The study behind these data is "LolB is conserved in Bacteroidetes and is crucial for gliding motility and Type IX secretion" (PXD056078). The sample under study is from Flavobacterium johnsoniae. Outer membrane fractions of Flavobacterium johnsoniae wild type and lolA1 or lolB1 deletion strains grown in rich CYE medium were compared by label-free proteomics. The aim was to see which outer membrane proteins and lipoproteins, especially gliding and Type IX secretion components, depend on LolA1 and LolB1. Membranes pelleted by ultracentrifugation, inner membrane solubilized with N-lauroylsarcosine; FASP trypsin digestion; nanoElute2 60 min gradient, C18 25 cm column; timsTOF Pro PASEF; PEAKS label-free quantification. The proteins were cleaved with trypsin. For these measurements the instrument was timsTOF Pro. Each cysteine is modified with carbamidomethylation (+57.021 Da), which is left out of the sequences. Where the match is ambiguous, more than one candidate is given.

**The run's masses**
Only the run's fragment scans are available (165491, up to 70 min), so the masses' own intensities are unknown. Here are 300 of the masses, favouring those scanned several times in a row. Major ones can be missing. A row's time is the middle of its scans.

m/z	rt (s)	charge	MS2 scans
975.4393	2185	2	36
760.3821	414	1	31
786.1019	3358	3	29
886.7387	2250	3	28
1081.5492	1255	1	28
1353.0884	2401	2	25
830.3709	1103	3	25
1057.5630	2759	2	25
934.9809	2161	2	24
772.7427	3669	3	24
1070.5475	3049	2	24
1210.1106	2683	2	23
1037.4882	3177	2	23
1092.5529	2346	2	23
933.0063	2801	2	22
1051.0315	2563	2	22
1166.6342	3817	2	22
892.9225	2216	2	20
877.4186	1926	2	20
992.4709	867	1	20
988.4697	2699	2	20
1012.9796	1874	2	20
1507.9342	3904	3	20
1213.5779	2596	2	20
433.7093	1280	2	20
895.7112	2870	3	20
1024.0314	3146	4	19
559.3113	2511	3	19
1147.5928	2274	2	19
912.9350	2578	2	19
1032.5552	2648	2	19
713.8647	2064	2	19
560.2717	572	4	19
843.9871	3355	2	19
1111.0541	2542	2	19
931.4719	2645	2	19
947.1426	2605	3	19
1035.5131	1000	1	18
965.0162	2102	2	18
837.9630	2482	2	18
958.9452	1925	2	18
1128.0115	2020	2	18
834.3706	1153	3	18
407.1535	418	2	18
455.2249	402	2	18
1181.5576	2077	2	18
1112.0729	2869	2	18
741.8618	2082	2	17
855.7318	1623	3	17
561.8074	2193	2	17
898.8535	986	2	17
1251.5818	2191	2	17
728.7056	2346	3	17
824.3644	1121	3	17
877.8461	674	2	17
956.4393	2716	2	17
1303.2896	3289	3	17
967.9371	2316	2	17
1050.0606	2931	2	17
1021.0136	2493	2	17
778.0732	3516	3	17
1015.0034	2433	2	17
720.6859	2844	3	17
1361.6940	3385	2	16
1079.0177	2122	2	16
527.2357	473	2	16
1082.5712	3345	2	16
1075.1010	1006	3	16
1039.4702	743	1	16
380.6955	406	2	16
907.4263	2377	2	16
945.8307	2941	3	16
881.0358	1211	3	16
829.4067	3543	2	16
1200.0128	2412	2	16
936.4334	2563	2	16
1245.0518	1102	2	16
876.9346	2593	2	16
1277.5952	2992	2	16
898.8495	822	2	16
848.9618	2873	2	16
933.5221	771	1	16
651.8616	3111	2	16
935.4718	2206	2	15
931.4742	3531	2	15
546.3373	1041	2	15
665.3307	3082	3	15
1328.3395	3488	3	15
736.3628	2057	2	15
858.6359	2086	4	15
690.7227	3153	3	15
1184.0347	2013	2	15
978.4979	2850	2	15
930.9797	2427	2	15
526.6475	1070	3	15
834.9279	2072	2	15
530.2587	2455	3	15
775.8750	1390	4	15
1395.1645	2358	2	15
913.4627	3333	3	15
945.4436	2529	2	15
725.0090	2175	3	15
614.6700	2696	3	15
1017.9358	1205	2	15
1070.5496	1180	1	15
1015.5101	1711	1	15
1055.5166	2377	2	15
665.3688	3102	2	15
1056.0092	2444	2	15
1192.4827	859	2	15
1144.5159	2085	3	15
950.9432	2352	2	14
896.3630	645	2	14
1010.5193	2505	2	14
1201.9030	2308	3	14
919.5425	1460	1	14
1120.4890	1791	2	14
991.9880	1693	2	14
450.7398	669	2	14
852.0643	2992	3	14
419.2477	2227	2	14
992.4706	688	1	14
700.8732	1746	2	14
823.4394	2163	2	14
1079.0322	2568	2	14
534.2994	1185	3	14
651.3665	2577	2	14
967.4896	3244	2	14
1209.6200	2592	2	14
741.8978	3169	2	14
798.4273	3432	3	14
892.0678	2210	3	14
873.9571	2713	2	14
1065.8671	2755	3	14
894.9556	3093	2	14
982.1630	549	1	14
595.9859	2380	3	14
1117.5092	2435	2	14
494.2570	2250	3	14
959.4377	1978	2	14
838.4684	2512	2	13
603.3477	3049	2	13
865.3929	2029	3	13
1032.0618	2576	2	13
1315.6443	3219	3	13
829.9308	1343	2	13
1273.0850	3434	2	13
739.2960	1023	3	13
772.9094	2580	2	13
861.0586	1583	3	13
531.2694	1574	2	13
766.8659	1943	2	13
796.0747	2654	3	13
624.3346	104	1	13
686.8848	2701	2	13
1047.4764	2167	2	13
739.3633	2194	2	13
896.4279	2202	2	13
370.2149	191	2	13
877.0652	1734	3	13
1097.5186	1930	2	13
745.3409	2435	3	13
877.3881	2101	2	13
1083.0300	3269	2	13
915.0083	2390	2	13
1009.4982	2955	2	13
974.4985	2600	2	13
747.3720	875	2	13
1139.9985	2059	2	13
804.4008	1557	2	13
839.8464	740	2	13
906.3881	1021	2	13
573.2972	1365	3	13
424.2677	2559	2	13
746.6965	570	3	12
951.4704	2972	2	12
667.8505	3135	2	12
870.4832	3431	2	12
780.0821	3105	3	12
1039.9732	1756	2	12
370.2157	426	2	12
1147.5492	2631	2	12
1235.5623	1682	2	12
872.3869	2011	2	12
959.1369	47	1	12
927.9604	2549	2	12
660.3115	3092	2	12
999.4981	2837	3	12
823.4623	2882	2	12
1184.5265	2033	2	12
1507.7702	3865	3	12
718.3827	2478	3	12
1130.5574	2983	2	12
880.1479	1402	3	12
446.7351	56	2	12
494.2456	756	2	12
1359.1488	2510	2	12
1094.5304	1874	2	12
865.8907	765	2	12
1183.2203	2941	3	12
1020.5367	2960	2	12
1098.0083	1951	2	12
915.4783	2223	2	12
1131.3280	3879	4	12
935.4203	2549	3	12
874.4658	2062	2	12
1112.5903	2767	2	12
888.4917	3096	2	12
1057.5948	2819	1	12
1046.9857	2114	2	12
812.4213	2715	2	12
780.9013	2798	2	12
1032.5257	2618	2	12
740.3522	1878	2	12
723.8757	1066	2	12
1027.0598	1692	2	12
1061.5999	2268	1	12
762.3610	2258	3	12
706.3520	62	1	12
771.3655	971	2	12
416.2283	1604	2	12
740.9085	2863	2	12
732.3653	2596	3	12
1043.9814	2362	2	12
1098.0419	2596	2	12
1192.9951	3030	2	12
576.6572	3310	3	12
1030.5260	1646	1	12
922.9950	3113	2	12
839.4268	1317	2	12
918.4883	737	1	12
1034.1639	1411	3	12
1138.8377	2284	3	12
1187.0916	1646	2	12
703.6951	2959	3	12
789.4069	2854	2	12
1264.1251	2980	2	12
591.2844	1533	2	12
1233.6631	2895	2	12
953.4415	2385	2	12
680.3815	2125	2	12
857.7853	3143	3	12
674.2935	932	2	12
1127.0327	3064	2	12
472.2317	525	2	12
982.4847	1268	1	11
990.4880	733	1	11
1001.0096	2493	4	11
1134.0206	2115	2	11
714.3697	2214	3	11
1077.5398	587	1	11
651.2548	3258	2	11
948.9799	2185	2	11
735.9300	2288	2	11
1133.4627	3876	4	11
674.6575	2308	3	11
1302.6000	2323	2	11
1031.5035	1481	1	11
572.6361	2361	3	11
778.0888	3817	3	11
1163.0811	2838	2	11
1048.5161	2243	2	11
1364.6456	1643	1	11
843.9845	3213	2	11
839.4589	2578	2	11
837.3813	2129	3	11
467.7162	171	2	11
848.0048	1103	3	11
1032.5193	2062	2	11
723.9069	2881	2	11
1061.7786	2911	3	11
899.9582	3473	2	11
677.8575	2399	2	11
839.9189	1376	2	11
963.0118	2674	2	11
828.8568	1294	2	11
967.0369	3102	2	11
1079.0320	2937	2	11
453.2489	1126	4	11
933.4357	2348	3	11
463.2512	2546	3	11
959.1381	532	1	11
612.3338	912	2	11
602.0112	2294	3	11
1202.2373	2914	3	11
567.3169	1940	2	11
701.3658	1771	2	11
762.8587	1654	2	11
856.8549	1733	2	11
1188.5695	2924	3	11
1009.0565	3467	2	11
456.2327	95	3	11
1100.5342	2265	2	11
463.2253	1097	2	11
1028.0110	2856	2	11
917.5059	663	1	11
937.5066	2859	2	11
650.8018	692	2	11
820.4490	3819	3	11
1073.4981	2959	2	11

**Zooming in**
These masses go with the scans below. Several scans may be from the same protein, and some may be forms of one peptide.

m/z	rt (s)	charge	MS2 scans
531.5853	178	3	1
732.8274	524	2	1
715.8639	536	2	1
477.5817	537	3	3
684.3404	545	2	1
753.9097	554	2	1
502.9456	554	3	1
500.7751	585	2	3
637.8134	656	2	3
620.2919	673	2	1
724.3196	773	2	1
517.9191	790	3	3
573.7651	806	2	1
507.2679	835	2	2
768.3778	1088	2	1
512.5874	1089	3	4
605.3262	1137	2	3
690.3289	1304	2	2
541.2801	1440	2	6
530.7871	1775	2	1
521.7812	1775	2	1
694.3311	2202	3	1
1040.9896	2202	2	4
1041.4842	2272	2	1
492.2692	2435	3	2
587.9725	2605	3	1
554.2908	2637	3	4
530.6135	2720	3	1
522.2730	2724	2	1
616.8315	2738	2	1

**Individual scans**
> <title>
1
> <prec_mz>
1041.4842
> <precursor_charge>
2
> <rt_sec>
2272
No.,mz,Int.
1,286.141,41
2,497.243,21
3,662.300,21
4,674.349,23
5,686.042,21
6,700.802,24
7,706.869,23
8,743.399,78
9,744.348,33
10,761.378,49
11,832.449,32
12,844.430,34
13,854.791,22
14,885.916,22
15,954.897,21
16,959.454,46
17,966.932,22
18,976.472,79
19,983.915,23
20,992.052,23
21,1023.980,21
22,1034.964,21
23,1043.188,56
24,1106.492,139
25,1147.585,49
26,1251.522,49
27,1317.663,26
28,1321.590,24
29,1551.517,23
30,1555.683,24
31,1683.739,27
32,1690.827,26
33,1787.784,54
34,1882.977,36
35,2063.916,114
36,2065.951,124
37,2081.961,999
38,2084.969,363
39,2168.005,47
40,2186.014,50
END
Ion assignments: 1106.49 [y10], 1321.59 [y12 +NT], 1555.68 [y14 +FS], 1683.74 [y15 +Q], 286.14 [b3 +GDI], 674.35 [b6 +LQF], 761.38 [b7 +S], 976.47 [b9 +NT], 744.35 [b7-NH3], 959.45 [b9-NH3], 2081.96 [prec]
Proposed sequence: GDILQFSNTPNSN(+0.98)CTSLGR
Confidence: toss-up
Alternatives: GDILQFSNTPN(+0.98)SNCTSLGR - toss-up
The doubt is over which residue is modified.
Protein: L,D-transpeptidase catalytic domain (SAMN05444388_104386, A0A1M5N2Y1)

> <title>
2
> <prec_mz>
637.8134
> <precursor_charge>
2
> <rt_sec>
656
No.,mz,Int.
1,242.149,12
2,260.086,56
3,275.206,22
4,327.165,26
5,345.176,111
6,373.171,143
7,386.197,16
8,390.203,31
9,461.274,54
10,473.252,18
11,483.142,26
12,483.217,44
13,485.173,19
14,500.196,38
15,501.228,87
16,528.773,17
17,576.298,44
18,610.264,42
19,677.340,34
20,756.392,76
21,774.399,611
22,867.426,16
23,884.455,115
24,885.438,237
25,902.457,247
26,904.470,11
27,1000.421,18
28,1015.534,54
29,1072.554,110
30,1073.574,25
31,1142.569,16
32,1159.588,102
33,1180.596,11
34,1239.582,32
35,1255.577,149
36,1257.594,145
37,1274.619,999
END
Ion assignments: 275.21 [y2 +KK], 461.27 [y4 +AD], 576.30 [y5 +D], 677.34 [y6 +T], 774.40 [y7 +P], 902.46 [y8 +Q], 1015.53 [y9 +I], 1072.55 [y10 +G], 1159.59 [y11 +S], 260.09 [b3 +DSG], 373.17 [b4 +I], 501.23 [b5 +Q], 1000.42 [b10], 756.39 [y7-H2O], 884.46 [y8-H2O], 885.44 [y8-NH3], 1142.57 [y11-NH3], 483.22 [b5-H2O], 345.18 [a4], 1274.62 [prec], 242.15 [IQ internal], 327.17 [QPT internal], 500.20 [PTDAD internal]
Proposed sequence: DSGIQPTDADKK
Confidence: near certain
Alternatives: none
Protein: LTXXQ motif family protein (Fjoh_1915, A5FIM4)

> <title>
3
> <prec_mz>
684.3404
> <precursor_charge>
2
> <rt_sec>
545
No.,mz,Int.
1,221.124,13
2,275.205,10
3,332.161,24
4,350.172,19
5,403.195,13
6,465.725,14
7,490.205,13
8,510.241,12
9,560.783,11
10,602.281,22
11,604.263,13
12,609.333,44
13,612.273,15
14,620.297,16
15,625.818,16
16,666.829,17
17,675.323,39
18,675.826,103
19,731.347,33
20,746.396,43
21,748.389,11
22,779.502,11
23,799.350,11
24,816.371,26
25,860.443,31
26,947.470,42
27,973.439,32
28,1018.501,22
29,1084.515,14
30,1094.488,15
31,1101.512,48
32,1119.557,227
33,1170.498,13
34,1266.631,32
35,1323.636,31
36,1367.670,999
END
Ion assignments: 275.21 [y2 +KK], 609.33 [y5 +GYN], 746.40 [y6 +H], 860.44 [y7 +N], 947.47 [y8 +S], 1018.50 [y9 +A], 1119.56 [y10 +T], 1266.63 [y11 +F], 350.17 [b3 +TFT], 816.37 [b8], 465.73 [y8-NH3²⁺], 332.16 [b3-H2O], 403.20 [b4-H2O], 604.26 [b6-H2O], 799.35 [b8-NH3], 602.28 [b11-H2O²⁺], 675.32 [prec-H2O²⁺], 675.83 [prec-NH3²⁺], 1367.67 [prec]
Proposed sequence: TFTASNHGYNKK
Confidence: near certain
Alternatives: none
Protein: L,D-transpeptidase catalytic domain (SAMN05444388_104386, A0A1M5N2Y1)

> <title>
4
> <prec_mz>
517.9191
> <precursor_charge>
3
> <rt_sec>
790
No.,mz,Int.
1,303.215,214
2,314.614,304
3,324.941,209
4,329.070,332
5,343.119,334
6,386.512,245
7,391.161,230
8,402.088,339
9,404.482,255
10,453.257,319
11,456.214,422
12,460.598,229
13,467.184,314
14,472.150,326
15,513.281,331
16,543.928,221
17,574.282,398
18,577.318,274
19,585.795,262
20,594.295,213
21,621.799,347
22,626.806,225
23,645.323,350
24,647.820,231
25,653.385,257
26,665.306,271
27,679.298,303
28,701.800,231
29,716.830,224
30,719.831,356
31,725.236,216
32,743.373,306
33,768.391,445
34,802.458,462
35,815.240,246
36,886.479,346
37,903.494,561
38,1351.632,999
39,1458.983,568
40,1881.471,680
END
Ion assignments: 303.22 [y2 +KR], 802.46 [y7], 903.49 [y8 +T], 574.28 [y10²⁺ +DE], 1351.63 [y12 +GM(+15.99)], 719.83 [y13²⁺ +S], 886.48 [y8-NH3]
Proposed sequence: LSGM(+15.99)DETNSNALKR
Confidence: very likely
Alternatives: none
Protein: L,D-transpeptidase catalytic domain (SAMN05444388_104386, A0A1M5N2Y1)

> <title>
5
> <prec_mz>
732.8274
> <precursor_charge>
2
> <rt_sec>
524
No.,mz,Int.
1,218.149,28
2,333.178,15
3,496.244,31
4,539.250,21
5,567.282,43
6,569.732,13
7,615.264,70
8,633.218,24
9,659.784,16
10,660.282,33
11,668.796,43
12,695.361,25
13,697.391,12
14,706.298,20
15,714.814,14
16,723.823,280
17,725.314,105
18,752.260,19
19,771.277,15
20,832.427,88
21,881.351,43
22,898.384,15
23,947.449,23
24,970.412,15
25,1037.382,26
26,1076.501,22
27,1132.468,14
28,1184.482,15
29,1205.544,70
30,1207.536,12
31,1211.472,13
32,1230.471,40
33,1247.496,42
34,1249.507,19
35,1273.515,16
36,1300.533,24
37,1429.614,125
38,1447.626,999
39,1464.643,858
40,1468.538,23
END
Ion assignments: 218.15 [y2 +AK], 333.18 [y3 +D], 496.24 [y4 +Y], 567.28 [y5 +A], 695.36 [y6 +K], 832.43 [y7 +H], 947.45 [y8 +D], 1076.50 [y9 +E], 1205.54 [y10 +E], 668.80 [y11²⁺ +M], 633.22 [b5], 898.38 [b7 +HK], 1132.47 [b9 +AY], 1247.50 [b10 +D], 659.78 [b11²⁺ +A], 660.28 [y11-NH3²⁺], 752.26 [b6-H2O], 881.35 [b7-NH3], 1230.47 [b10-NH3], 1300.53 [b11-H2O], 723.82 [prec-H2O²⁺], 1464.64 [prec]
Proposed sequence: QMEEDHKAYDAK
Confidence: near certain
Alternatives: none
Protein: LTXXQ motif family protein (Fjoh_1915, A5FIM4)

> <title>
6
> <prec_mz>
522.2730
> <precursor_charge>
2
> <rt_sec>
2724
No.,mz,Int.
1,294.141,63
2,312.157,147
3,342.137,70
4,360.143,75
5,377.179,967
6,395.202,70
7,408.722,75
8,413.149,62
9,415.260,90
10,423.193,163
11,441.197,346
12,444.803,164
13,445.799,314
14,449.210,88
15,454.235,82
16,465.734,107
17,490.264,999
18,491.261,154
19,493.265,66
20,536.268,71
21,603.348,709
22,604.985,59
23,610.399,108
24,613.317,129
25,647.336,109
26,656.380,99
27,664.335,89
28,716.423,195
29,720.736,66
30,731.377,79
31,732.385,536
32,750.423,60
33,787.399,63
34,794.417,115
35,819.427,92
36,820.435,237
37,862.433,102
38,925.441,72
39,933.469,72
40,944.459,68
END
Ion assignments: 377.18 [y3 +SDR], 490.26 [y4 +L], 603.35 [y5 +L], 732.39 [y6 +E], 819.43 [y7 +S], 312.16 [b3 +(-17.03)-QIS], 441.20 [b4 +E], 294.14 [b3-H2O], 423.19 [b4-H2O], 536.27 [b5-H2O]
Proposed sequence: (-17.03)-QISELLSDR
Confidence: near certain
Alternatives: none
Protein: LTXXQ motif family protein (Fjoh_1915, A5FIM4)

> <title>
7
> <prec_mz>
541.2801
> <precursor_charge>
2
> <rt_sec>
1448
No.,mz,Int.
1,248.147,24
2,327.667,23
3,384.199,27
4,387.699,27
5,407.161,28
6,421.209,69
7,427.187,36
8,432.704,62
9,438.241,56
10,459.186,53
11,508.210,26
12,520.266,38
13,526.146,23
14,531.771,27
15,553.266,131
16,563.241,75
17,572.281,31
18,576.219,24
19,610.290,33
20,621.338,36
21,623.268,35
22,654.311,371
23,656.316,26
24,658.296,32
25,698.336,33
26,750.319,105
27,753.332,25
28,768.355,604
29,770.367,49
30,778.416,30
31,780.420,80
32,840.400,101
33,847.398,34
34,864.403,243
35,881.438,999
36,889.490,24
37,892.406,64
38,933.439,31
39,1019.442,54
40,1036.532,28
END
Ion assignments: 438.24 [y3 +QYK], 553.27 [y4 +D], 654.31 [y5 +T], 768.36 [y6 +N], 881.44 [y7 +L], 421.21 [y3-NH3], 864.40 [y7-NH3], 459.19 [NTDQ internal]
Proposed sequence: SILNTDQYK
Confidence: near certain
Alternatives: none
Protein: LTXXQ motif family protein (Fjoh_1915, A5FIM4)

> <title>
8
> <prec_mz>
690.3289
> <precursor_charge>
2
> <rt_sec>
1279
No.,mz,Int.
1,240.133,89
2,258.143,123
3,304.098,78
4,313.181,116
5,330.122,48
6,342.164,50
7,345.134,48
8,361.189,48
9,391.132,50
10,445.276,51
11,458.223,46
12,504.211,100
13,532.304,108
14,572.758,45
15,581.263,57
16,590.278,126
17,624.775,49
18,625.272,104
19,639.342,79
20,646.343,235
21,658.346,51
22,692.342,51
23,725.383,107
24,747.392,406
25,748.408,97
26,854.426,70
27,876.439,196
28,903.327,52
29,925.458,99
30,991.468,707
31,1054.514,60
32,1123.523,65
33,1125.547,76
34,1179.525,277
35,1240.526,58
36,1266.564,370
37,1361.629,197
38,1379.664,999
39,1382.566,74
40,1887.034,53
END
Ion assignments: 445.28 [y4], 532.30 [y5 +S], 646.34 [y6 +N], 747.39 [y7 +T], 876.44 [y8 +E], 991.47 [y9 +D], 1179.53 [y11 +GM], 590.28 [y11²⁺], 1266.56 [y12 +S], 258.14 [b3 +LSG], 504.21 [b5 +MD], 581.26 [y11-H2O²⁺], 624.78 [y12-H2O²⁺], 625.27 [y12-NH3²⁺], 240.13 [b3-H2O]
Proposed sequence: LSGMDETNSNALK
Confidence: near certain
Alternatives: none
Protein: L,D-transpeptidase catalytic domain (SAMN05444388_104386, A0A1M5N2Y1)

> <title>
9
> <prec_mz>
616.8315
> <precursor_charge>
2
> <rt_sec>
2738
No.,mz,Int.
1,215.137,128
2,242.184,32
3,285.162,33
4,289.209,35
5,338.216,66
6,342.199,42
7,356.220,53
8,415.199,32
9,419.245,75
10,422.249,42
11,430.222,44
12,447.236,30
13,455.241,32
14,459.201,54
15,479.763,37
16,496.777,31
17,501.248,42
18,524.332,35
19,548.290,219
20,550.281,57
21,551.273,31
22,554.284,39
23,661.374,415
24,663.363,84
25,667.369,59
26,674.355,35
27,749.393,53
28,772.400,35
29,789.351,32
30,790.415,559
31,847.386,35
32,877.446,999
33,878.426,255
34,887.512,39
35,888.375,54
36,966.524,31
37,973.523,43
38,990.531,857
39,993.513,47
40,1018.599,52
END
Ion assignments: 419.25 [y3 +MIR], 548.29 [y4 +E], 661.37 [y5 +L], 790.42 [y6 +E], 877.45 [y7 +S], 990.53 [y8 +L], 356.22 [b3 +EIL], 772.40 [y6-H2O], 430.22 [y7-H2O²⁺], 554.28 [b5-H2O], 667.37 [b6-H2O], 215.14 [a2]
Proposed sequence: EILSELEMIR
Confidence: near certain
Alternatives: none
Protein: L,D-transpeptidase catalytic domain (SAMN05444388_104386, A0A1M5N2Y1)

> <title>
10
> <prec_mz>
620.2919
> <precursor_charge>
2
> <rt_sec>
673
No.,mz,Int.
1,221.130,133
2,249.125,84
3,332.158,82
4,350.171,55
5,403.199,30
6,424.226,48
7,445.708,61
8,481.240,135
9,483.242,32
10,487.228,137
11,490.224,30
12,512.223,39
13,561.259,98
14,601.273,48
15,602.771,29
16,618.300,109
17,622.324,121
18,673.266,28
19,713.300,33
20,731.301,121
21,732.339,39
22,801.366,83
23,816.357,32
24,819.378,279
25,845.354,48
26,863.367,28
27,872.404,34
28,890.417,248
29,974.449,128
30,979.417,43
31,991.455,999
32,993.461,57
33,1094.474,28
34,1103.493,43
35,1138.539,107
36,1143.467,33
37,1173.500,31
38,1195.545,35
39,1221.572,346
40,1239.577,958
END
Relative to scan 3, this peptide measures about 128.10 Da lighter. The peaks in common include that scan's b3 and b8. Moved by the same mass: that scan's y5 to 481.24 (y4 here), y6 to 618.30 (y5 here), y7 to 732.34 (y6 here), y8 to 819.38 (y7 here), y9 to 890.42 (y8 here).
Ion assignments: 424.23 [y3 +YNK], 481.24 [y4 +G], 618.30 [y5 +H], 732.34 [y6 +N], 819.38 [y7 +S], 890.42 [y8 +A], 445.71 [y8²⁺], 991.46 [y9 +T], 1138.54 [y10 +F], 249.13 [b2 +TF], 350.17 [b3 +T], 816.36 [b8], 979.42 [b9 +Y], 490.22 [b9²⁺], 601.27 [y5-NH3], 801.37 [y7-H2O], 872.40 [y8-H2O], 974.45 [y9-NH3], 487.23 [y9-H2O²⁺], 561.26 [y10-NH3²⁺], 332.16 [b3-H2O], 403.20 [b4-H2O], 221.13 [a2], 1239.58 [prec]
Proposed sequence: TFTASNHGYNK
Confidence: near certain
Alternatives: none
Protein: L,D-transpeptidase catalytic domain (SAMN05444388_104386, A0A1M5N2Y1)

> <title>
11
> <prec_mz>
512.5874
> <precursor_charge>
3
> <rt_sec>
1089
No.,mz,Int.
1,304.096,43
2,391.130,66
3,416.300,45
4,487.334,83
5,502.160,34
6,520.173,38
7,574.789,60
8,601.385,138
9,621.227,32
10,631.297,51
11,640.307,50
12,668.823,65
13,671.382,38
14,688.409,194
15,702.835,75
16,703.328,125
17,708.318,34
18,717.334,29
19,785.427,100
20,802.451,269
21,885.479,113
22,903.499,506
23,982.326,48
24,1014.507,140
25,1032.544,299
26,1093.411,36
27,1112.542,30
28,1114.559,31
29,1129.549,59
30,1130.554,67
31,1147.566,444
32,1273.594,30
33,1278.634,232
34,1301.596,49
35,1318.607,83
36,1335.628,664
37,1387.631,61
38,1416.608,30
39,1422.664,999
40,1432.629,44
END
Relative to scan 4, the neutral mass is about 16.00 Da lighter. The peaks in common include scan 4's y7 and y8. Shifted by that mass: scan 4's y12 to 1335.63.
Ion assignments: 416.30 [y3 +LKR], 487.33 [y4 +A], 688.41 [y6 +SN], 802.45 [y7 +N], 903.50 [y8 +T], 1032.54 [y9 +E], 1147.57 [y10 +D], 1335.63 [y12 +GM], 1422.66 [y13 +S], 671.38 [y6-NH3], 785.43 [y7-NH3], 1129.55 [y10-H2O], 631.30 [y11-NH3²⁺], 1318.61 [y12-NH3], 702.84 [y13-H2O²⁺], 703.33 [y13-NH3²⁺], 304.10 [GMD internal], 391.13 [SGMD internal], 1130.55 [y10-H2O 13C]
Proposed sequence: LSGMDETNSNALKR
Confidence: near certain
Alternatives: none
Protein: L,D-transpeptidase catalytic domain (SAMN05444388_104386, A0A1M5N2Y1)

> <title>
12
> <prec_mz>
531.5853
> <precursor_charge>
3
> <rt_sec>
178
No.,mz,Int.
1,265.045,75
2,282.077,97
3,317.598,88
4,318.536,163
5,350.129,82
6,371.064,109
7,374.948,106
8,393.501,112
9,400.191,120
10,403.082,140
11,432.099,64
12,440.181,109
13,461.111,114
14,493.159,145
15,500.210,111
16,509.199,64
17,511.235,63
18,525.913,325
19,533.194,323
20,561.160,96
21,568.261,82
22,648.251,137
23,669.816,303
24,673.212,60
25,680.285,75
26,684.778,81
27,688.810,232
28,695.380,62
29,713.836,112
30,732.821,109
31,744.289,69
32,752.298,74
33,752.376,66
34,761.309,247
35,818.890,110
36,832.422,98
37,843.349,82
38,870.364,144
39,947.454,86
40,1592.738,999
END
Compared with scan 5, this peptide measures about 128.09 Da heavier. The peaks in common include scan 5's y7 and y8. Shifted by that mass: that scan's b5 to 761.31 (b6 here).
Ion assignments: 832.42 [y7], 947.45 [y8 +D], 732.82 [y12²⁺], 761.31 [b6], 500.21 [b4-NH3], 744.29 [b6-NH3], 1592.74 [prec]
Proposed sequence: KQMEEDHKAYDAK
Confidence: very likely
Alternatives: none
Protein: LTXXQ motif family protein (Fjoh_1915, A5FIM4)

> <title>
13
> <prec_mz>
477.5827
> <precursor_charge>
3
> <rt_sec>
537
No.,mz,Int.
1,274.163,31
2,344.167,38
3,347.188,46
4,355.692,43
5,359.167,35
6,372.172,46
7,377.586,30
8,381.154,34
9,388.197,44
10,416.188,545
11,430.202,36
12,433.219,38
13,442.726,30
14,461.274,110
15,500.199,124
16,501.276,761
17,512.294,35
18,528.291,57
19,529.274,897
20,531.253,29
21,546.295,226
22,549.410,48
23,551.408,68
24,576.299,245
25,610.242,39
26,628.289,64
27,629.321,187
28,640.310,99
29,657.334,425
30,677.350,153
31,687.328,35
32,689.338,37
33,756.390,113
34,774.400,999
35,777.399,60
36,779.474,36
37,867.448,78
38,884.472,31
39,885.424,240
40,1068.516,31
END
Relative to scan 2, this peptide measures about 156.11 Da heavier. Shared peaks include that scan's y4, y5, y6 and y7. Shifted by that mass: that scan's b4 to 529.27 (b5 here), b5 to 657.33 (b6 here).
Ion assignments: 461.27 [y4], 576.30 [y5 +D], 677.35 [y6 +T], 774.40 [y7 +P], 359.17 [b3 +RDS], 416.19 [b4 +G], 529.27 [b5 +I], 657.33 [b6 +Q], 756.39 [y7-H2O], 885.42 [y8-NH3], 442.73 [y8-H2O²⁺], 640.31 [b6-NH3], 388.20 [a4], 501.28 [a5], 500.20 [PTDAD internal]
Proposed sequence: RDSGIQPTDADKK
Confidence: near certain
Alternatives: none
Protein: LTXXQ motif family protein (Fjoh_1915, A5FIM4)

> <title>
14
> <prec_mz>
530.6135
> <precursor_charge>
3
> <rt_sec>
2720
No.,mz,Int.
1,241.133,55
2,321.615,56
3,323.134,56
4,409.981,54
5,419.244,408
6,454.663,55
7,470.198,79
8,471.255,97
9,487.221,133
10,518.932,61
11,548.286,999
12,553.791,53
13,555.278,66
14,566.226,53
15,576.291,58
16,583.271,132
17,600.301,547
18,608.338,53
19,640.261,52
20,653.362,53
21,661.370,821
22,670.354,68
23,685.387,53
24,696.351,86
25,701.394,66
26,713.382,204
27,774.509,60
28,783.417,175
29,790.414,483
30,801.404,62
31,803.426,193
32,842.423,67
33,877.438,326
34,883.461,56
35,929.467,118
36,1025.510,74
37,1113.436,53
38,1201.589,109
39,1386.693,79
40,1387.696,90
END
Relative to scan 9, this peptide measures about 357.17 Da heavier. The peaks in common include that scan's y3, y4, y5, y6 and y7. Moved by the same mass: that scan's b3 to 713.38 (b6 here).
Ion assignments: 419.24 [y3 +MIR], 548.29 [y4 +E], 661.37 [y5 +L], 790.41 [y6 +E], 877.44 [y7 +S], 487.22 [b4], 600.30 [b5 +I], 713.38 [b6 +L], 929.47 [b8 +SE], 583.27 [b5-NH3], 696.35 [b6-NH3], 1025.51 [b9-NH3], 685.39 [a6]
Proposed sequence: DNKEILSELEMIR
Confidence: near certain
Alternatives: none
Protein: L,D-transpeptidase catalytic domain (SAMN05444388_104386, A0A1M5N2Y1)

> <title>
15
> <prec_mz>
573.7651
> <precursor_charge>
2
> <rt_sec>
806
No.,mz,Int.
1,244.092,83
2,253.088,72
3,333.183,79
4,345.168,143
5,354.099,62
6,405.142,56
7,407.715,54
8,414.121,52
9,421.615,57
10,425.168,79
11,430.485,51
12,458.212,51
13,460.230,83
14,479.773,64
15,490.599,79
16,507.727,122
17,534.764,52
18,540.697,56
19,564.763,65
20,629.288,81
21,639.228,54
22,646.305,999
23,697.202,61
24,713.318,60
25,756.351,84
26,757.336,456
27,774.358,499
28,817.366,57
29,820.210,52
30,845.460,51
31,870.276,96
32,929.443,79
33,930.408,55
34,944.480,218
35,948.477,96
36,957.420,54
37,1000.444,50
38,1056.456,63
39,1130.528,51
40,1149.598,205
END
Relative to scan 2, this peptide measures about 128.10 Da lighter. Shifted by that mass: scan 2's y4 to 333.18 (y3 here), y7 to 646.31 (y6 here), y8 to 774.36 (y7 here).
Ion assignments: 333.18 [y3 +ADK], 646.31 [y6 +PTD], 774.36 [y7 +Q], 944.48 [y9 +GI], 629.29 [y6-NH3], 756.35 [y7-H2O], 757.34 [y7-NH3], 564.76 [prec-H2O²⁺]
Proposed sequence: DSGIQPTDADK
Confidence: very likely
Alternatives: none
Protein: LTXXQ motif family protein (Fjoh_1915, A5FIM4)

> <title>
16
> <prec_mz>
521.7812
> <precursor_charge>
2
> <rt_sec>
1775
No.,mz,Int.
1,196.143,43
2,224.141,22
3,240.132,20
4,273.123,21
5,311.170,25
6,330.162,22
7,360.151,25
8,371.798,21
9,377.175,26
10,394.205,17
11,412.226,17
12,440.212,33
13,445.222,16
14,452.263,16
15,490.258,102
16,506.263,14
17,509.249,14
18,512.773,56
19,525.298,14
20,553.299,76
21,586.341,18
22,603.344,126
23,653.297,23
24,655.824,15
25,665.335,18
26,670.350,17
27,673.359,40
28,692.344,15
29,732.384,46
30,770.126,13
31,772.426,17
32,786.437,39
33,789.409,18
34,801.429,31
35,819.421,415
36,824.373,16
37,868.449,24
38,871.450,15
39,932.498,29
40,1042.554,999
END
Ion assignments: -
Proposed sequence: no peptide assigned

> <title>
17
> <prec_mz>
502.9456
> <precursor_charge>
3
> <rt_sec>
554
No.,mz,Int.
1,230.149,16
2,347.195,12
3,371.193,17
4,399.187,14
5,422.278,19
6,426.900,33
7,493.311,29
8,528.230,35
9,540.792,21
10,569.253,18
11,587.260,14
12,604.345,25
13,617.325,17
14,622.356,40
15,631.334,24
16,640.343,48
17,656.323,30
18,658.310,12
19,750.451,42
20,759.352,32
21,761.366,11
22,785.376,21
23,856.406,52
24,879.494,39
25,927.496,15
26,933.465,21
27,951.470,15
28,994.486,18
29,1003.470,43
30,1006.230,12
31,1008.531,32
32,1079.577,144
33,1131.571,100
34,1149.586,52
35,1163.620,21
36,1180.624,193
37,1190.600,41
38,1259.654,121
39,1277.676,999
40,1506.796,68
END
Ion assignments: 422.28 [y3 +FKK], 493.31 [y4 +A], 622.36 [y5 +E], 750.45 [y6 +K], 879.49 [y7 +E], 1008.53 [y8 +E], 1079.58 [y9 +A], 1180.62 [y10 +T], 1277.68 [y11 +P], 230.15 [b2 +TK], 604.35 [y5-H2O], 1259.65 [y11-H2O], 399.19 [PTAE internal], 528.23 [PTAEE internal], 656.32 [PTAEEK internal]
Proposed sequence: TKPTAEEKEAFKK
Confidence: near certain
Alternatives: none
Protein: LTXXQ motif family protein (Fjoh_1915, A5FIM4)

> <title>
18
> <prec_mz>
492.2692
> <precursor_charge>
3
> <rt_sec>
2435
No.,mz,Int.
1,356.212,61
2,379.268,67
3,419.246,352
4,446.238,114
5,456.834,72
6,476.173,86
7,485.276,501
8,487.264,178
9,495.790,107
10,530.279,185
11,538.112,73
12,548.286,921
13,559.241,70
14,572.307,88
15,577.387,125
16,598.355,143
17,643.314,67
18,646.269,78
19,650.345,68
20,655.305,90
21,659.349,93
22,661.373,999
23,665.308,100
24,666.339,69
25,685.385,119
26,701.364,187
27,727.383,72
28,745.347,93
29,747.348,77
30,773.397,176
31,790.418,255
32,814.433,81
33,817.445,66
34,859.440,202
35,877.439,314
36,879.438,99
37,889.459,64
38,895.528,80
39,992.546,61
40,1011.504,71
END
Compared with scan 14, this peptide measures about 115.03 Da lighter. The peaks in common include scan 14's y3, y4, y5, y6 and y7. Moved by the same mass: scan 14's b5 to 485.28 (b4 here), b6 to 598.36 (b5 here), b8 to 814.43 (b7 here).
Ion assignments: 419.25 [y3 +MIR], 548.29 [y4 +E], 661.37 [y5 +L], 790.42 [y6 +E], 877.44 [y7 +S], 485.28 [b4], 598.36 [b5 +L], 685.39 [b6 +S], 814.43 [b7 +E], 530.28 [y4-H2O], 773.40 [y6-NH3], 859.44 [y7-H2O], 487.26 [y8-NH3²⁺]
Proposed sequence: NKEILSELEMIR
Confidence: near certain
Alternatives: none
Protein: L,D-transpeptidase catalytic domain (SAMN05444388_104386, A0A1M5N2Y1)

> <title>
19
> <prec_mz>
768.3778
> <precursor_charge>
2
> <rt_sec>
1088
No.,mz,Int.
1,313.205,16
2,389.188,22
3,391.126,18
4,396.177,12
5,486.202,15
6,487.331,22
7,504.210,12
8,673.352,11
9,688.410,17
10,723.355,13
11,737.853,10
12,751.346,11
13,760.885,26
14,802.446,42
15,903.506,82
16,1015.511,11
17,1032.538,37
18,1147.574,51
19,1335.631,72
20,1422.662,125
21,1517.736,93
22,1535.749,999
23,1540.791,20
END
The same neutral mass as scan 11, in a different charge state and at about the same time. Shared peaks include that scan's y4, y6, y7, y8, y9, y10, y12 and y13.
Ion assignments: 487.33 [y4], 688.41 [y6 +SN], 802.45 [y7 +N], 903.51 [y8 +T], 1032.54 [y9 +E], 1147.57 [y10 +D], 1335.63 [y12 +GM], 1422.66 [y13 +S], 389.19 [b4], 504.21 [b5 +D], 1015.51 [y9-NH3], 486.20 [b5-H2O], 1535.75 [prec], 391.13 [SGMD internal]
Proposed sequence: LSGMDETNSNALKR
Confidence: near certain
Alternatives: none
Protein: L,D-transpeptidase catalytic domain (SAMN05444388_104386, A0A1M5N2Y1)

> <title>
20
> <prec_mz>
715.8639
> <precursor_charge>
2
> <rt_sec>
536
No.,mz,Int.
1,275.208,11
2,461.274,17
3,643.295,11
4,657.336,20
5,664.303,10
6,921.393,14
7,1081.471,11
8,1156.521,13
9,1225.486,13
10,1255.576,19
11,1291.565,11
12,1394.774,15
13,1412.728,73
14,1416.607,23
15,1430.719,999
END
Against scan 2, this peptide measures about 156.10 Da heavier. The peaks in common include scan 2's y2 and y4. Moved by the same mass: that scan's b5 to 657.34 (b6 here), b10 to 1156.52 (b11 here).
Ion assignments: 275.21 [y2 +KK], 461.27 [y4 +AD], 657.34 [b6], 1156.52 [b11], 1430.72 [prec]
Proposed sequence: RDSGIQPTDADKK
Confidence: very likely
Alternatives: none
Protein: LTXXQ motif family protein (Fjoh_1915, A5FIM4)

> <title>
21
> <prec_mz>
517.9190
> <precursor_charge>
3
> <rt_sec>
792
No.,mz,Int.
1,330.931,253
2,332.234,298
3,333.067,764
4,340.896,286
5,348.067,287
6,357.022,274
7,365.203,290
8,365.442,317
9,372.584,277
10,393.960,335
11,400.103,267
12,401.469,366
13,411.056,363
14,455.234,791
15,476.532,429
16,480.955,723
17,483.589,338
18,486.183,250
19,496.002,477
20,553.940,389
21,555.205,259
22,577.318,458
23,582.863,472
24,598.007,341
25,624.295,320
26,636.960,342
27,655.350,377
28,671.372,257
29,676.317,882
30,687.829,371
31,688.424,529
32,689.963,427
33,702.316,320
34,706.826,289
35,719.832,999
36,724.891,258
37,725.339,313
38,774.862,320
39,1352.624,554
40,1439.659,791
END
Ion assignments: 676.32 [y12²⁺], 719.83 [y13²⁺ +S], 671.37 [y6-NH3], 687.83 [y13-CH4SO²⁺]
Proposed sequence: LSGM(+15.99)DETNSNALKR
Confidence: toss-up
Alternatives: none
Protein: L,D-transpeptidase catalytic domain (SAMN05444388_104386, A0A1M5N2Y1), if the peptide is right

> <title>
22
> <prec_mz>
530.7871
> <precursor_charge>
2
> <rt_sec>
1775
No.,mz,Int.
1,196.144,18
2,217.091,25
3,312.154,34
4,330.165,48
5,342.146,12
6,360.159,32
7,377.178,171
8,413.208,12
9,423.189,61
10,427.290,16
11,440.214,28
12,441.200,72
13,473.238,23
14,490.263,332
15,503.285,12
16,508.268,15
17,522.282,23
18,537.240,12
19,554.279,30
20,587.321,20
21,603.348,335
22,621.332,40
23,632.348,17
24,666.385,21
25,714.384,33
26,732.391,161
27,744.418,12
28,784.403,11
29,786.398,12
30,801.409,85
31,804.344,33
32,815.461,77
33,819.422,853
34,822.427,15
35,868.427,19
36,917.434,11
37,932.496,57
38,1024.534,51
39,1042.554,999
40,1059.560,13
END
Relative to scan 6, this peptide measures about 17.03 Da heavier. Shared peaks include scan 6's y3, y4, y5, y6 and y7.
Ion assignments: 377.18 [y3 +SDR], 490.26 [y4 +L], 603.35 [y5 +L], 732.39 [y6 +E], 819.42 [y7 +S], 473.24 [y4-NH3], 714.38 [y6-H2O], 801.41 [y7-H2O], 312.15 [b3-NH3], 440.21 [b4-H2O], 441.20 [b4-NH3], 554.28 [b5-NH3], 666.39 [b6-H2O], 330.17 [ISE internal]
Proposed sequence: QISELLSDR
Confidence: near certain
Alternatives: none
Protein: LTXXQ motif family protein (Fjoh_1915, A5FIM4)

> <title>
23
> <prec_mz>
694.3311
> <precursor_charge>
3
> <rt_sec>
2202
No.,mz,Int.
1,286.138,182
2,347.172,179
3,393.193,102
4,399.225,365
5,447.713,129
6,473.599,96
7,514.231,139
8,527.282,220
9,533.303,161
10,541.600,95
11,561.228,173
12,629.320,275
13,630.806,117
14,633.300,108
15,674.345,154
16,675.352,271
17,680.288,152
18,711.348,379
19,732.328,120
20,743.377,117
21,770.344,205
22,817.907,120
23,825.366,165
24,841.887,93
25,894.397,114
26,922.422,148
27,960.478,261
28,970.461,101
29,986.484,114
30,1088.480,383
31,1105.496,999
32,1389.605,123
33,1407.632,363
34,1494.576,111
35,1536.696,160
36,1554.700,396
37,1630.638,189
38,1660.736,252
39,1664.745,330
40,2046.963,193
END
Ion assignments: 533.30 [y5], 347.17 [y6²⁺ +C], 894.40 [y8 +SN], 447.71 [y8²⁺], 1105.50 [y10 +PN], 1407.63 [y13 +SNT], 1554.70 [y14 +F], 841.89 [y15²⁺ +Q], 286.14 [b3 +GDI], 399.23 [b4 +L], 527.28 [b5 +Q], 674.35 [b6 +F], 1088.48 [y10-NH3], 1389.61 [y13-H2O], 1536.70 [y14-H2O], 1664.75 [y15-H2O], 743.38 [b7-H2O]
Proposed sequence: GDILQFSNTPNSNCTSLGR
Confidence: very likely
Alternatives: none
Protein: L,D-transpeptidase catalytic domain (SAMN05444388_104386, A0A1M5N2Y1)

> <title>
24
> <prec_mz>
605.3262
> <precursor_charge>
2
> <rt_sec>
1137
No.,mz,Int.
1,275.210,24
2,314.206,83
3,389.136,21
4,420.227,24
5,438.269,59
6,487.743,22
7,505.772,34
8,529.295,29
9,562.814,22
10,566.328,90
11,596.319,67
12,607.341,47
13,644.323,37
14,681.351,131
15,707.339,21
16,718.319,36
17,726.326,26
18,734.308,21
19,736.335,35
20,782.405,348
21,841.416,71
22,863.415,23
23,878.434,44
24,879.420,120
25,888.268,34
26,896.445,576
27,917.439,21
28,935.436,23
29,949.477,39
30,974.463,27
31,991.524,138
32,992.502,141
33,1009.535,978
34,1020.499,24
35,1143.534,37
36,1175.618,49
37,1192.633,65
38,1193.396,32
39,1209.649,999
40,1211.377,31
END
Relative to scan 7, the neutral mass is about 128.09 Da heavier. Shifted by that mass: that scan's y3 to 566.33 (y4 here), y4 to 681.35 (y5 here), y5 to 782.41 (y6 here), y6 to 896.45 (y7 here), y7 to 1009.54 (y8 here).
Ion assignments: 275.21 [y2 +KK], 438.27 [y3 +Y], 566.33 [y4 +Q], 681.35 [y5 +D], 782.41 [y6 +T], 896.45 [y7 +N], 1009.54 [y8 +L], 314.21 [b3 +SIL], 529.30 [b5 +NT], 644.32 [b6 +D], 935.44 [b8 +QY], 878.43 [y7-H2O], 879.42 [y7-NH3], 991.52 [y8-H2O], 992.50 [y8-NH3], 917.44 [b8-H2O], 596.32 [prec-H2O²⁺], 1209.65 [prec]
Proposed sequence: SILNTDQYKK
Confidence: near certain
Alternatives: none
Protein: LTXXQ motif family protein (Fjoh_1915, A5FIM4)

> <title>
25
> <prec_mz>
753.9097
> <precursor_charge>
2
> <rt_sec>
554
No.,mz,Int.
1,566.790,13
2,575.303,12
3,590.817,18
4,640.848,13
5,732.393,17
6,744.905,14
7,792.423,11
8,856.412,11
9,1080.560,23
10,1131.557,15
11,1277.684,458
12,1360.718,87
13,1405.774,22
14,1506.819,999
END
Ion assignments: 590.82 [y10²⁺], 1277.68 [y11 +P], 1405.77 [y12 +K], 1360.72 [b12], 744.91 [prec-H2O²⁺], 1506.82 [prec]
Proposed sequence: TKPTAEEKEAFKK
Confidence: very likely
Alternatives: none
Protein: LTXXQ motif family protein (Fjoh_1915, A5FIM4)

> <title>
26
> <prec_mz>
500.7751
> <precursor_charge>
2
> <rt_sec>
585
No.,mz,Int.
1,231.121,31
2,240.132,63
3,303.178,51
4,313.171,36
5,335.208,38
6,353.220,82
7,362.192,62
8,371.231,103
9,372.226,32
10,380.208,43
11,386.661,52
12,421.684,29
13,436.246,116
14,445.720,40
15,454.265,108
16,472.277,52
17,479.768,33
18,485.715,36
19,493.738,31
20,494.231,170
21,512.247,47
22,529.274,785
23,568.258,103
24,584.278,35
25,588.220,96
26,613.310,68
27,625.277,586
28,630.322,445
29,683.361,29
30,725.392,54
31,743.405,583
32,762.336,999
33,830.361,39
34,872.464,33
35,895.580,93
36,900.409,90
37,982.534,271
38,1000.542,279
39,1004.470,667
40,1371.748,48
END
Ion assignments: 303.18 [y2 +QR], 529.27 [y4 +PE], 630.32 [y5 +T], 743.41 [y6 +L], 371.23 [b3 +EKL], 472.28 [b4 +T], 512.25 [y4-NH3], 725.39 [y6-H2O], 240.13 [b2-H2O], 353.22 [b3-H2O], 454.27 [b4-H2O], 1000.54 [prec]
Proposed sequence: EKLTPEQR
Confidence: near certain
Alternatives: none
Protein: LTXXQ motif family protein (Fjoh_1915, A5FIM4)

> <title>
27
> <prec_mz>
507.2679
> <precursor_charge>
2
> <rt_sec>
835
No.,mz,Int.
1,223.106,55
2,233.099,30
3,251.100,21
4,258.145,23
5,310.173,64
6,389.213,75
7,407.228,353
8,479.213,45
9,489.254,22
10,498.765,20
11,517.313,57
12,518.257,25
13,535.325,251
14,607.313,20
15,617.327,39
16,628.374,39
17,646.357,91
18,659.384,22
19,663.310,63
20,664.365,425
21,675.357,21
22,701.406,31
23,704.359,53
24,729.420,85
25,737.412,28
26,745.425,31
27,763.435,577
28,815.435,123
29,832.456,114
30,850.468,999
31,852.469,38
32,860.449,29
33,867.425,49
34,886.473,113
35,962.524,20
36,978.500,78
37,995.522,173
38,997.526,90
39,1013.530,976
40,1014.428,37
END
Ion assignments: 310.17 [y2 +YK], 407.23 [y3 +P], 535.33 [y4 +K], 664.37 [y5 +E], 763.44 [y6 +V], 850.47 [y7 +S], 251.10 [b2 +YS], 479.21 [b4 +VE], 607.31 [b5 +K], 704.36 [b6 +P], 867.43 [b7 +Y], 517.31 [y4-H2O], 646.36 [y5-H2O], 745.43 [y6-H2O], 832.46 [y7-H2O], 223.11 [a2], 1013.53 [prec], 258.15 [EK internal], 518.26 [EKPY internal]
Proposed sequence: YSVEKPYK
Confidence: near certain
Alternatives: none
Protein: L,D-transpeptidase catalytic domain (SAMN05444388_104386, A0A1M5N2Y1)

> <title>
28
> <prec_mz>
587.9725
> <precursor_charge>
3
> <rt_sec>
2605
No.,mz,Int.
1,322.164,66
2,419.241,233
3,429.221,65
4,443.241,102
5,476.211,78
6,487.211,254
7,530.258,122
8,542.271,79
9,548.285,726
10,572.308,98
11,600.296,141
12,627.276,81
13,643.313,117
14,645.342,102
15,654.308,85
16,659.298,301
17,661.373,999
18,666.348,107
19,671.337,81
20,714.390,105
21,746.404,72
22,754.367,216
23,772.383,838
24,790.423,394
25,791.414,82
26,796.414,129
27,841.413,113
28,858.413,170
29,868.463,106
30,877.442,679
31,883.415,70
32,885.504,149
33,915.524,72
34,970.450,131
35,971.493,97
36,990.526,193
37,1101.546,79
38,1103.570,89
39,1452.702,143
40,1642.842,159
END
Relative to scan 14, this peptide measures about 172.08 Da heavier. Shared peaks include scan 14's y3, y4, y5, y6 and y7. Moved by the same mass: that scan's b4 to 659.30 (b6 here), b5 to 772.38 (b7 here), b8 to 1101.55 (b10 here).
Ion assignments: 419.24 [y3 +MIR], 548.29 [y4 +E], 661.37 [y5 +L], 790.42 [y6 +E], 877.44 [y7 +S], 990.53 [y8 +L], 530.26 [b5], 659.30 [b6 +E], 772.38 [b7 +I], 443.24 [b8²⁺ +L], 1101.55 [b10 +SE], 1642.84 [y14-H2O], 754.37 [b7-H2O], 542.27 [b10-H2O²⁺], 487.21 [DNKE internal]
Proposed sequence: TADNKEILSELEMIR
Confidence: near certain
Alternatives: none
Protein: L,D-transpeptidase catalytic domain (SAMN05444388_104386, A0A1M5N2Y1)

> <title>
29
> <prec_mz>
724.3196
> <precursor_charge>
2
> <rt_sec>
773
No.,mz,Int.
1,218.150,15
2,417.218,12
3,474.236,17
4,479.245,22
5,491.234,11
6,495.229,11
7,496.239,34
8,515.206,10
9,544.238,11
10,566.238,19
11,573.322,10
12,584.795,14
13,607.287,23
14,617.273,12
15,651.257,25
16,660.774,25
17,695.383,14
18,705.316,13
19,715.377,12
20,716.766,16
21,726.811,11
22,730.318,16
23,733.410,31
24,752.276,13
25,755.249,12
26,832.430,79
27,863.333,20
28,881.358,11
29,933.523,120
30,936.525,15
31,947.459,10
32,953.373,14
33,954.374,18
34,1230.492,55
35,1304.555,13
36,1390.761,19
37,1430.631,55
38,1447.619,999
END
Compared with scan 5, this peptide measures about 17.02 Da lighter. The peaks in common include that scan's y2, y4, y7 and y8. Shifted by that mass: that scan's b7 to 881.36, b10 to 1230.49.
Ion assignments: 218.15 [y2 +AK], 496.24 [y4 +YD], 695.38 [y6 +KA], 832.43 [y7 +H], 947.46 [y8 +D], 474.24 [y8²⁺], 881.36 [b7], 1230.49 [b10 +AYD], 651.26 [b11²⁺ +A], 863.33 [b7-H2O], 1447.62 [prec]
Proposed sequence: (-17.03)-QMEEDHKAYDAK
Confidence: very likely
Alternatives: none
Protein: LTXXQ motif family protein (Fjoh_1915, A5FIM4)

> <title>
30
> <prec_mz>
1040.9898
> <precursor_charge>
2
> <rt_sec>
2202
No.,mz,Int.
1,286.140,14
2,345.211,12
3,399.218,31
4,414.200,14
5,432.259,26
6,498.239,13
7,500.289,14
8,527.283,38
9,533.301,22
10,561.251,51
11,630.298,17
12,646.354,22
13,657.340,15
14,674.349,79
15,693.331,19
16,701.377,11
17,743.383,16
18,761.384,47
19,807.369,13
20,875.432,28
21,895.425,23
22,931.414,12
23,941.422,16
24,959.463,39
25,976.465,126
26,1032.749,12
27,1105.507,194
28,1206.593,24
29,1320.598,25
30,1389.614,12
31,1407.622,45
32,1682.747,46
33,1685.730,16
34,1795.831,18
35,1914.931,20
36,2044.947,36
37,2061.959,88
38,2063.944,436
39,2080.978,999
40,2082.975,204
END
The same neutral mass as scan 23, at another charge and at about the same time. The peaks in common include that scan's b3, b4, b5, b6, y5, y10 and y13.
Ion assignments: 432.26 [y4], 533.30 [y5 +T], 693.33 [y6 +C], 807.37 [y7 +N], 1105.51 [y10 +PNS], 1320.60 [y12 +NT], 1407.62 [y13 +S], 1682.75 [y15 +QF], 1795.83 [y16 +L], 286.14 [b3 +GDI], 399.22 [b4 +L], 527.28 [b5 +Q], 674.35 [b6 +F], 761.38 [b7 +S], 875.43 [b8 +N], 976.47 [b9 +T], 1389.61 [y13-H2O], 743.38 [b7-H2O], 959.46 [b9-NH3], 646.35 [a6]
Proposed sequence: GDILQFSNTPNSNCTSLGR
Confidence: near certain
Alternatives: none
Protein: L,D-transpeptidase catalytic domain (SAMN05444388_104386, A0A1M5N2Y1)

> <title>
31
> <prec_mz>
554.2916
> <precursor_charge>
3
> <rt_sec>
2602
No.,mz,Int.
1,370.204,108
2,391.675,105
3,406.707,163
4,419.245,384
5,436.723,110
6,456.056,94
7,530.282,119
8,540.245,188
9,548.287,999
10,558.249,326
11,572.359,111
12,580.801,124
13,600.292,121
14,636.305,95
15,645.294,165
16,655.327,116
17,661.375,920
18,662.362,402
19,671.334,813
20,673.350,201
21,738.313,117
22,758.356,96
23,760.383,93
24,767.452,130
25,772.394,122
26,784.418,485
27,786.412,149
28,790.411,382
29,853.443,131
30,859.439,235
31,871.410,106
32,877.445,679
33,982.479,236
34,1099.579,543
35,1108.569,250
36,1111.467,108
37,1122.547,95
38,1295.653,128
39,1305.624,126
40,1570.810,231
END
Against scan 14, the neutral mass is about 71.03 Da heavier. The peaks in common include scan 14's y3, y4, y5, y6 and y7. Moved by the same mass: scan 14's b4 to 558.25 (b5 here), b5 to 671.33 (b6 here), b6 to 784.42 (b7 here).
Ion assignments: 419.25 [y3 +MIR], 548.29 [y4 +E], 661.38 [y5 +L], 790.41 [y6 +E], 877.45 [y7 +S], 558.25 [b5], 671.33 [b6 +I], 784.42 [b7 +L], 530.28 [y4-H2O], 772.39 [y6-H2O], 859.44 [y7-H2O], 786.41 [y13-H2O²⁺], 540.25 [b5-H2O], 853.44 [b8-H2O], 982.48 [b9-H2O]
Proposed sequence: ADNKEILSELEMIR
Confidence: near certain
Alternatives: none
Protein: L,D-transpeptidase catalytic domain (SAMN05444388_104386, A0A1M5N2Y1)

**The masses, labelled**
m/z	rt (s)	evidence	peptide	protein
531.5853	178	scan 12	KQMEEDHKAYDAK	LTXXQ motif family protein (A5FIM4)
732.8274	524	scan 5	QMEEDHKAYDAK	LTXXQ motif family protein (A5FIM4)
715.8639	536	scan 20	RDSGIQPTDADKK	LTXXQ motif family protein (A5FIM4)
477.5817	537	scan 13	RDSGIQPTDADKK	LTXXQ motif family protein (A5FIM4)
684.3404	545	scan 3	TFTASNHGYNKK	L,D-transpeptidase catalytic domain (A0A1M5N2Y1)
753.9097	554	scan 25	TKPTAEEKEAFKK	LTXXQ motif family protein (A5FIM4)
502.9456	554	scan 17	TKPTAEEKEAFKK	LTXXQ motif family protein (A5FIM4)
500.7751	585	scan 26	EKLTPEQR	LTXXQ motif family protein (A5FIM4)
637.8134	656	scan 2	DSGIQPTDADKK	LTXXQ motif family protein (A5FIM4)
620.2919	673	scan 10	TFTASNHGYNK	L,D-transpeptidase catalytic domain (A0A1M5N2Y1)
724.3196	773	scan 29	(-17.03)-QMEEDHKAYDAK	LTXXQ motif family protein (A5FIM4)
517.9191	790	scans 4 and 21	LSGM(+15.99)DETNSNALKR	L,D-transpeptidase catalytic domain (A0A1M5N2Y1)
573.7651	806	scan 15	DSGIQPTDADK	LTXXQ motif family protein (A5FIM4)
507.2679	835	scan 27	YSVEKPYK	L,D-transpeptidase catalytic domain (A0A1M5N2Y1)
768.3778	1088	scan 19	LSGMDETNSNALKR	L,D-transpeptidase catalytic domain (A0A1M5N2Y1)
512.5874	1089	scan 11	LSGMDETNSNALKR	L,D-transpeptidase catalytic domain (A0A1M5N2Y1)
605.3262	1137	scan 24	SILNTDQYKK	LTXXQ motif family protein (A5FIM4)
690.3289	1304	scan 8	LSGMDETNSNALK	L,D-transpeptidase catalytic domain (A0A1M5N2Y1)
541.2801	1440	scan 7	SILNTDQYK	LTXXQ motif family protein (A5FIM4)
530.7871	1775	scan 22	QISELLSDR	LTXXQ motif family protein (A5FIM4)
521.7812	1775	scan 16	unassigned	-
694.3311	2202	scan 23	GDILQFSNTPNSNCTSLGR	L,D-transpeptidase catalytic domain (A0A1M5N2Y1)
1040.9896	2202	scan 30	GDILQFSNTPNSNCTSLGR	L,D-transpeptidase catalytic domain (A0A1M5N2Y1)
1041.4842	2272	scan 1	GDILQFSNTPNSN(+0.98)CTSLGR (site uncertain)	L,D-transpeptidase catalytic domain (A0A1M5N2Y1)
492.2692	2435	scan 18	NKEILSELEMIR	L,D-transpeptidase catalytic domain (A0A1M5N2Y1)
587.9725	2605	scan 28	TADNKEILSELEMIR	L,D-transpeptidase catalytic domain (A0A1M5N2Y1)
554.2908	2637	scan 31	ADNKEILSELEMIR	L,D-transpeptidase catalytic domain (A0A1M5N2Y1)
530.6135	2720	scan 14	DNKEILSELEMIR	L,D-transpeptidase catalytic domain (A0A1M5N2Y1)
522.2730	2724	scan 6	(-17.03)-QISELLSDR	LTXXQ motif family protein (A5FIM4)
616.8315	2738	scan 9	EILSELEMIR	L,D-transpeptidase catalytic domain (A0A1M5N2Y1)

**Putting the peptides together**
- Scans 1, 3, 4, 8, 9, 10, 11, 14, 18, 19, 23, 27, 28, 30 and 31: 11 peptides of L,D-transpeptidase catalytic domain (SAMN05444388_104386, A0A1M5N2Y1). These scans cover residues 20-34, 44-55, 99-125 and 134-147 of its 200 residues. Scan 21 may belong here too.
- Scans 2, 5, 6, 7, 12, 13, 15, 17, 20, 22, 24, 25, 26 and 29: 10 peptides of LTXXQ motif family protein (Fjoh_1915, A5FIM4). These scans cover residues 31-38, 83-95, 165-173, 185-197, 201-213 and 216-225 of its 245 residues.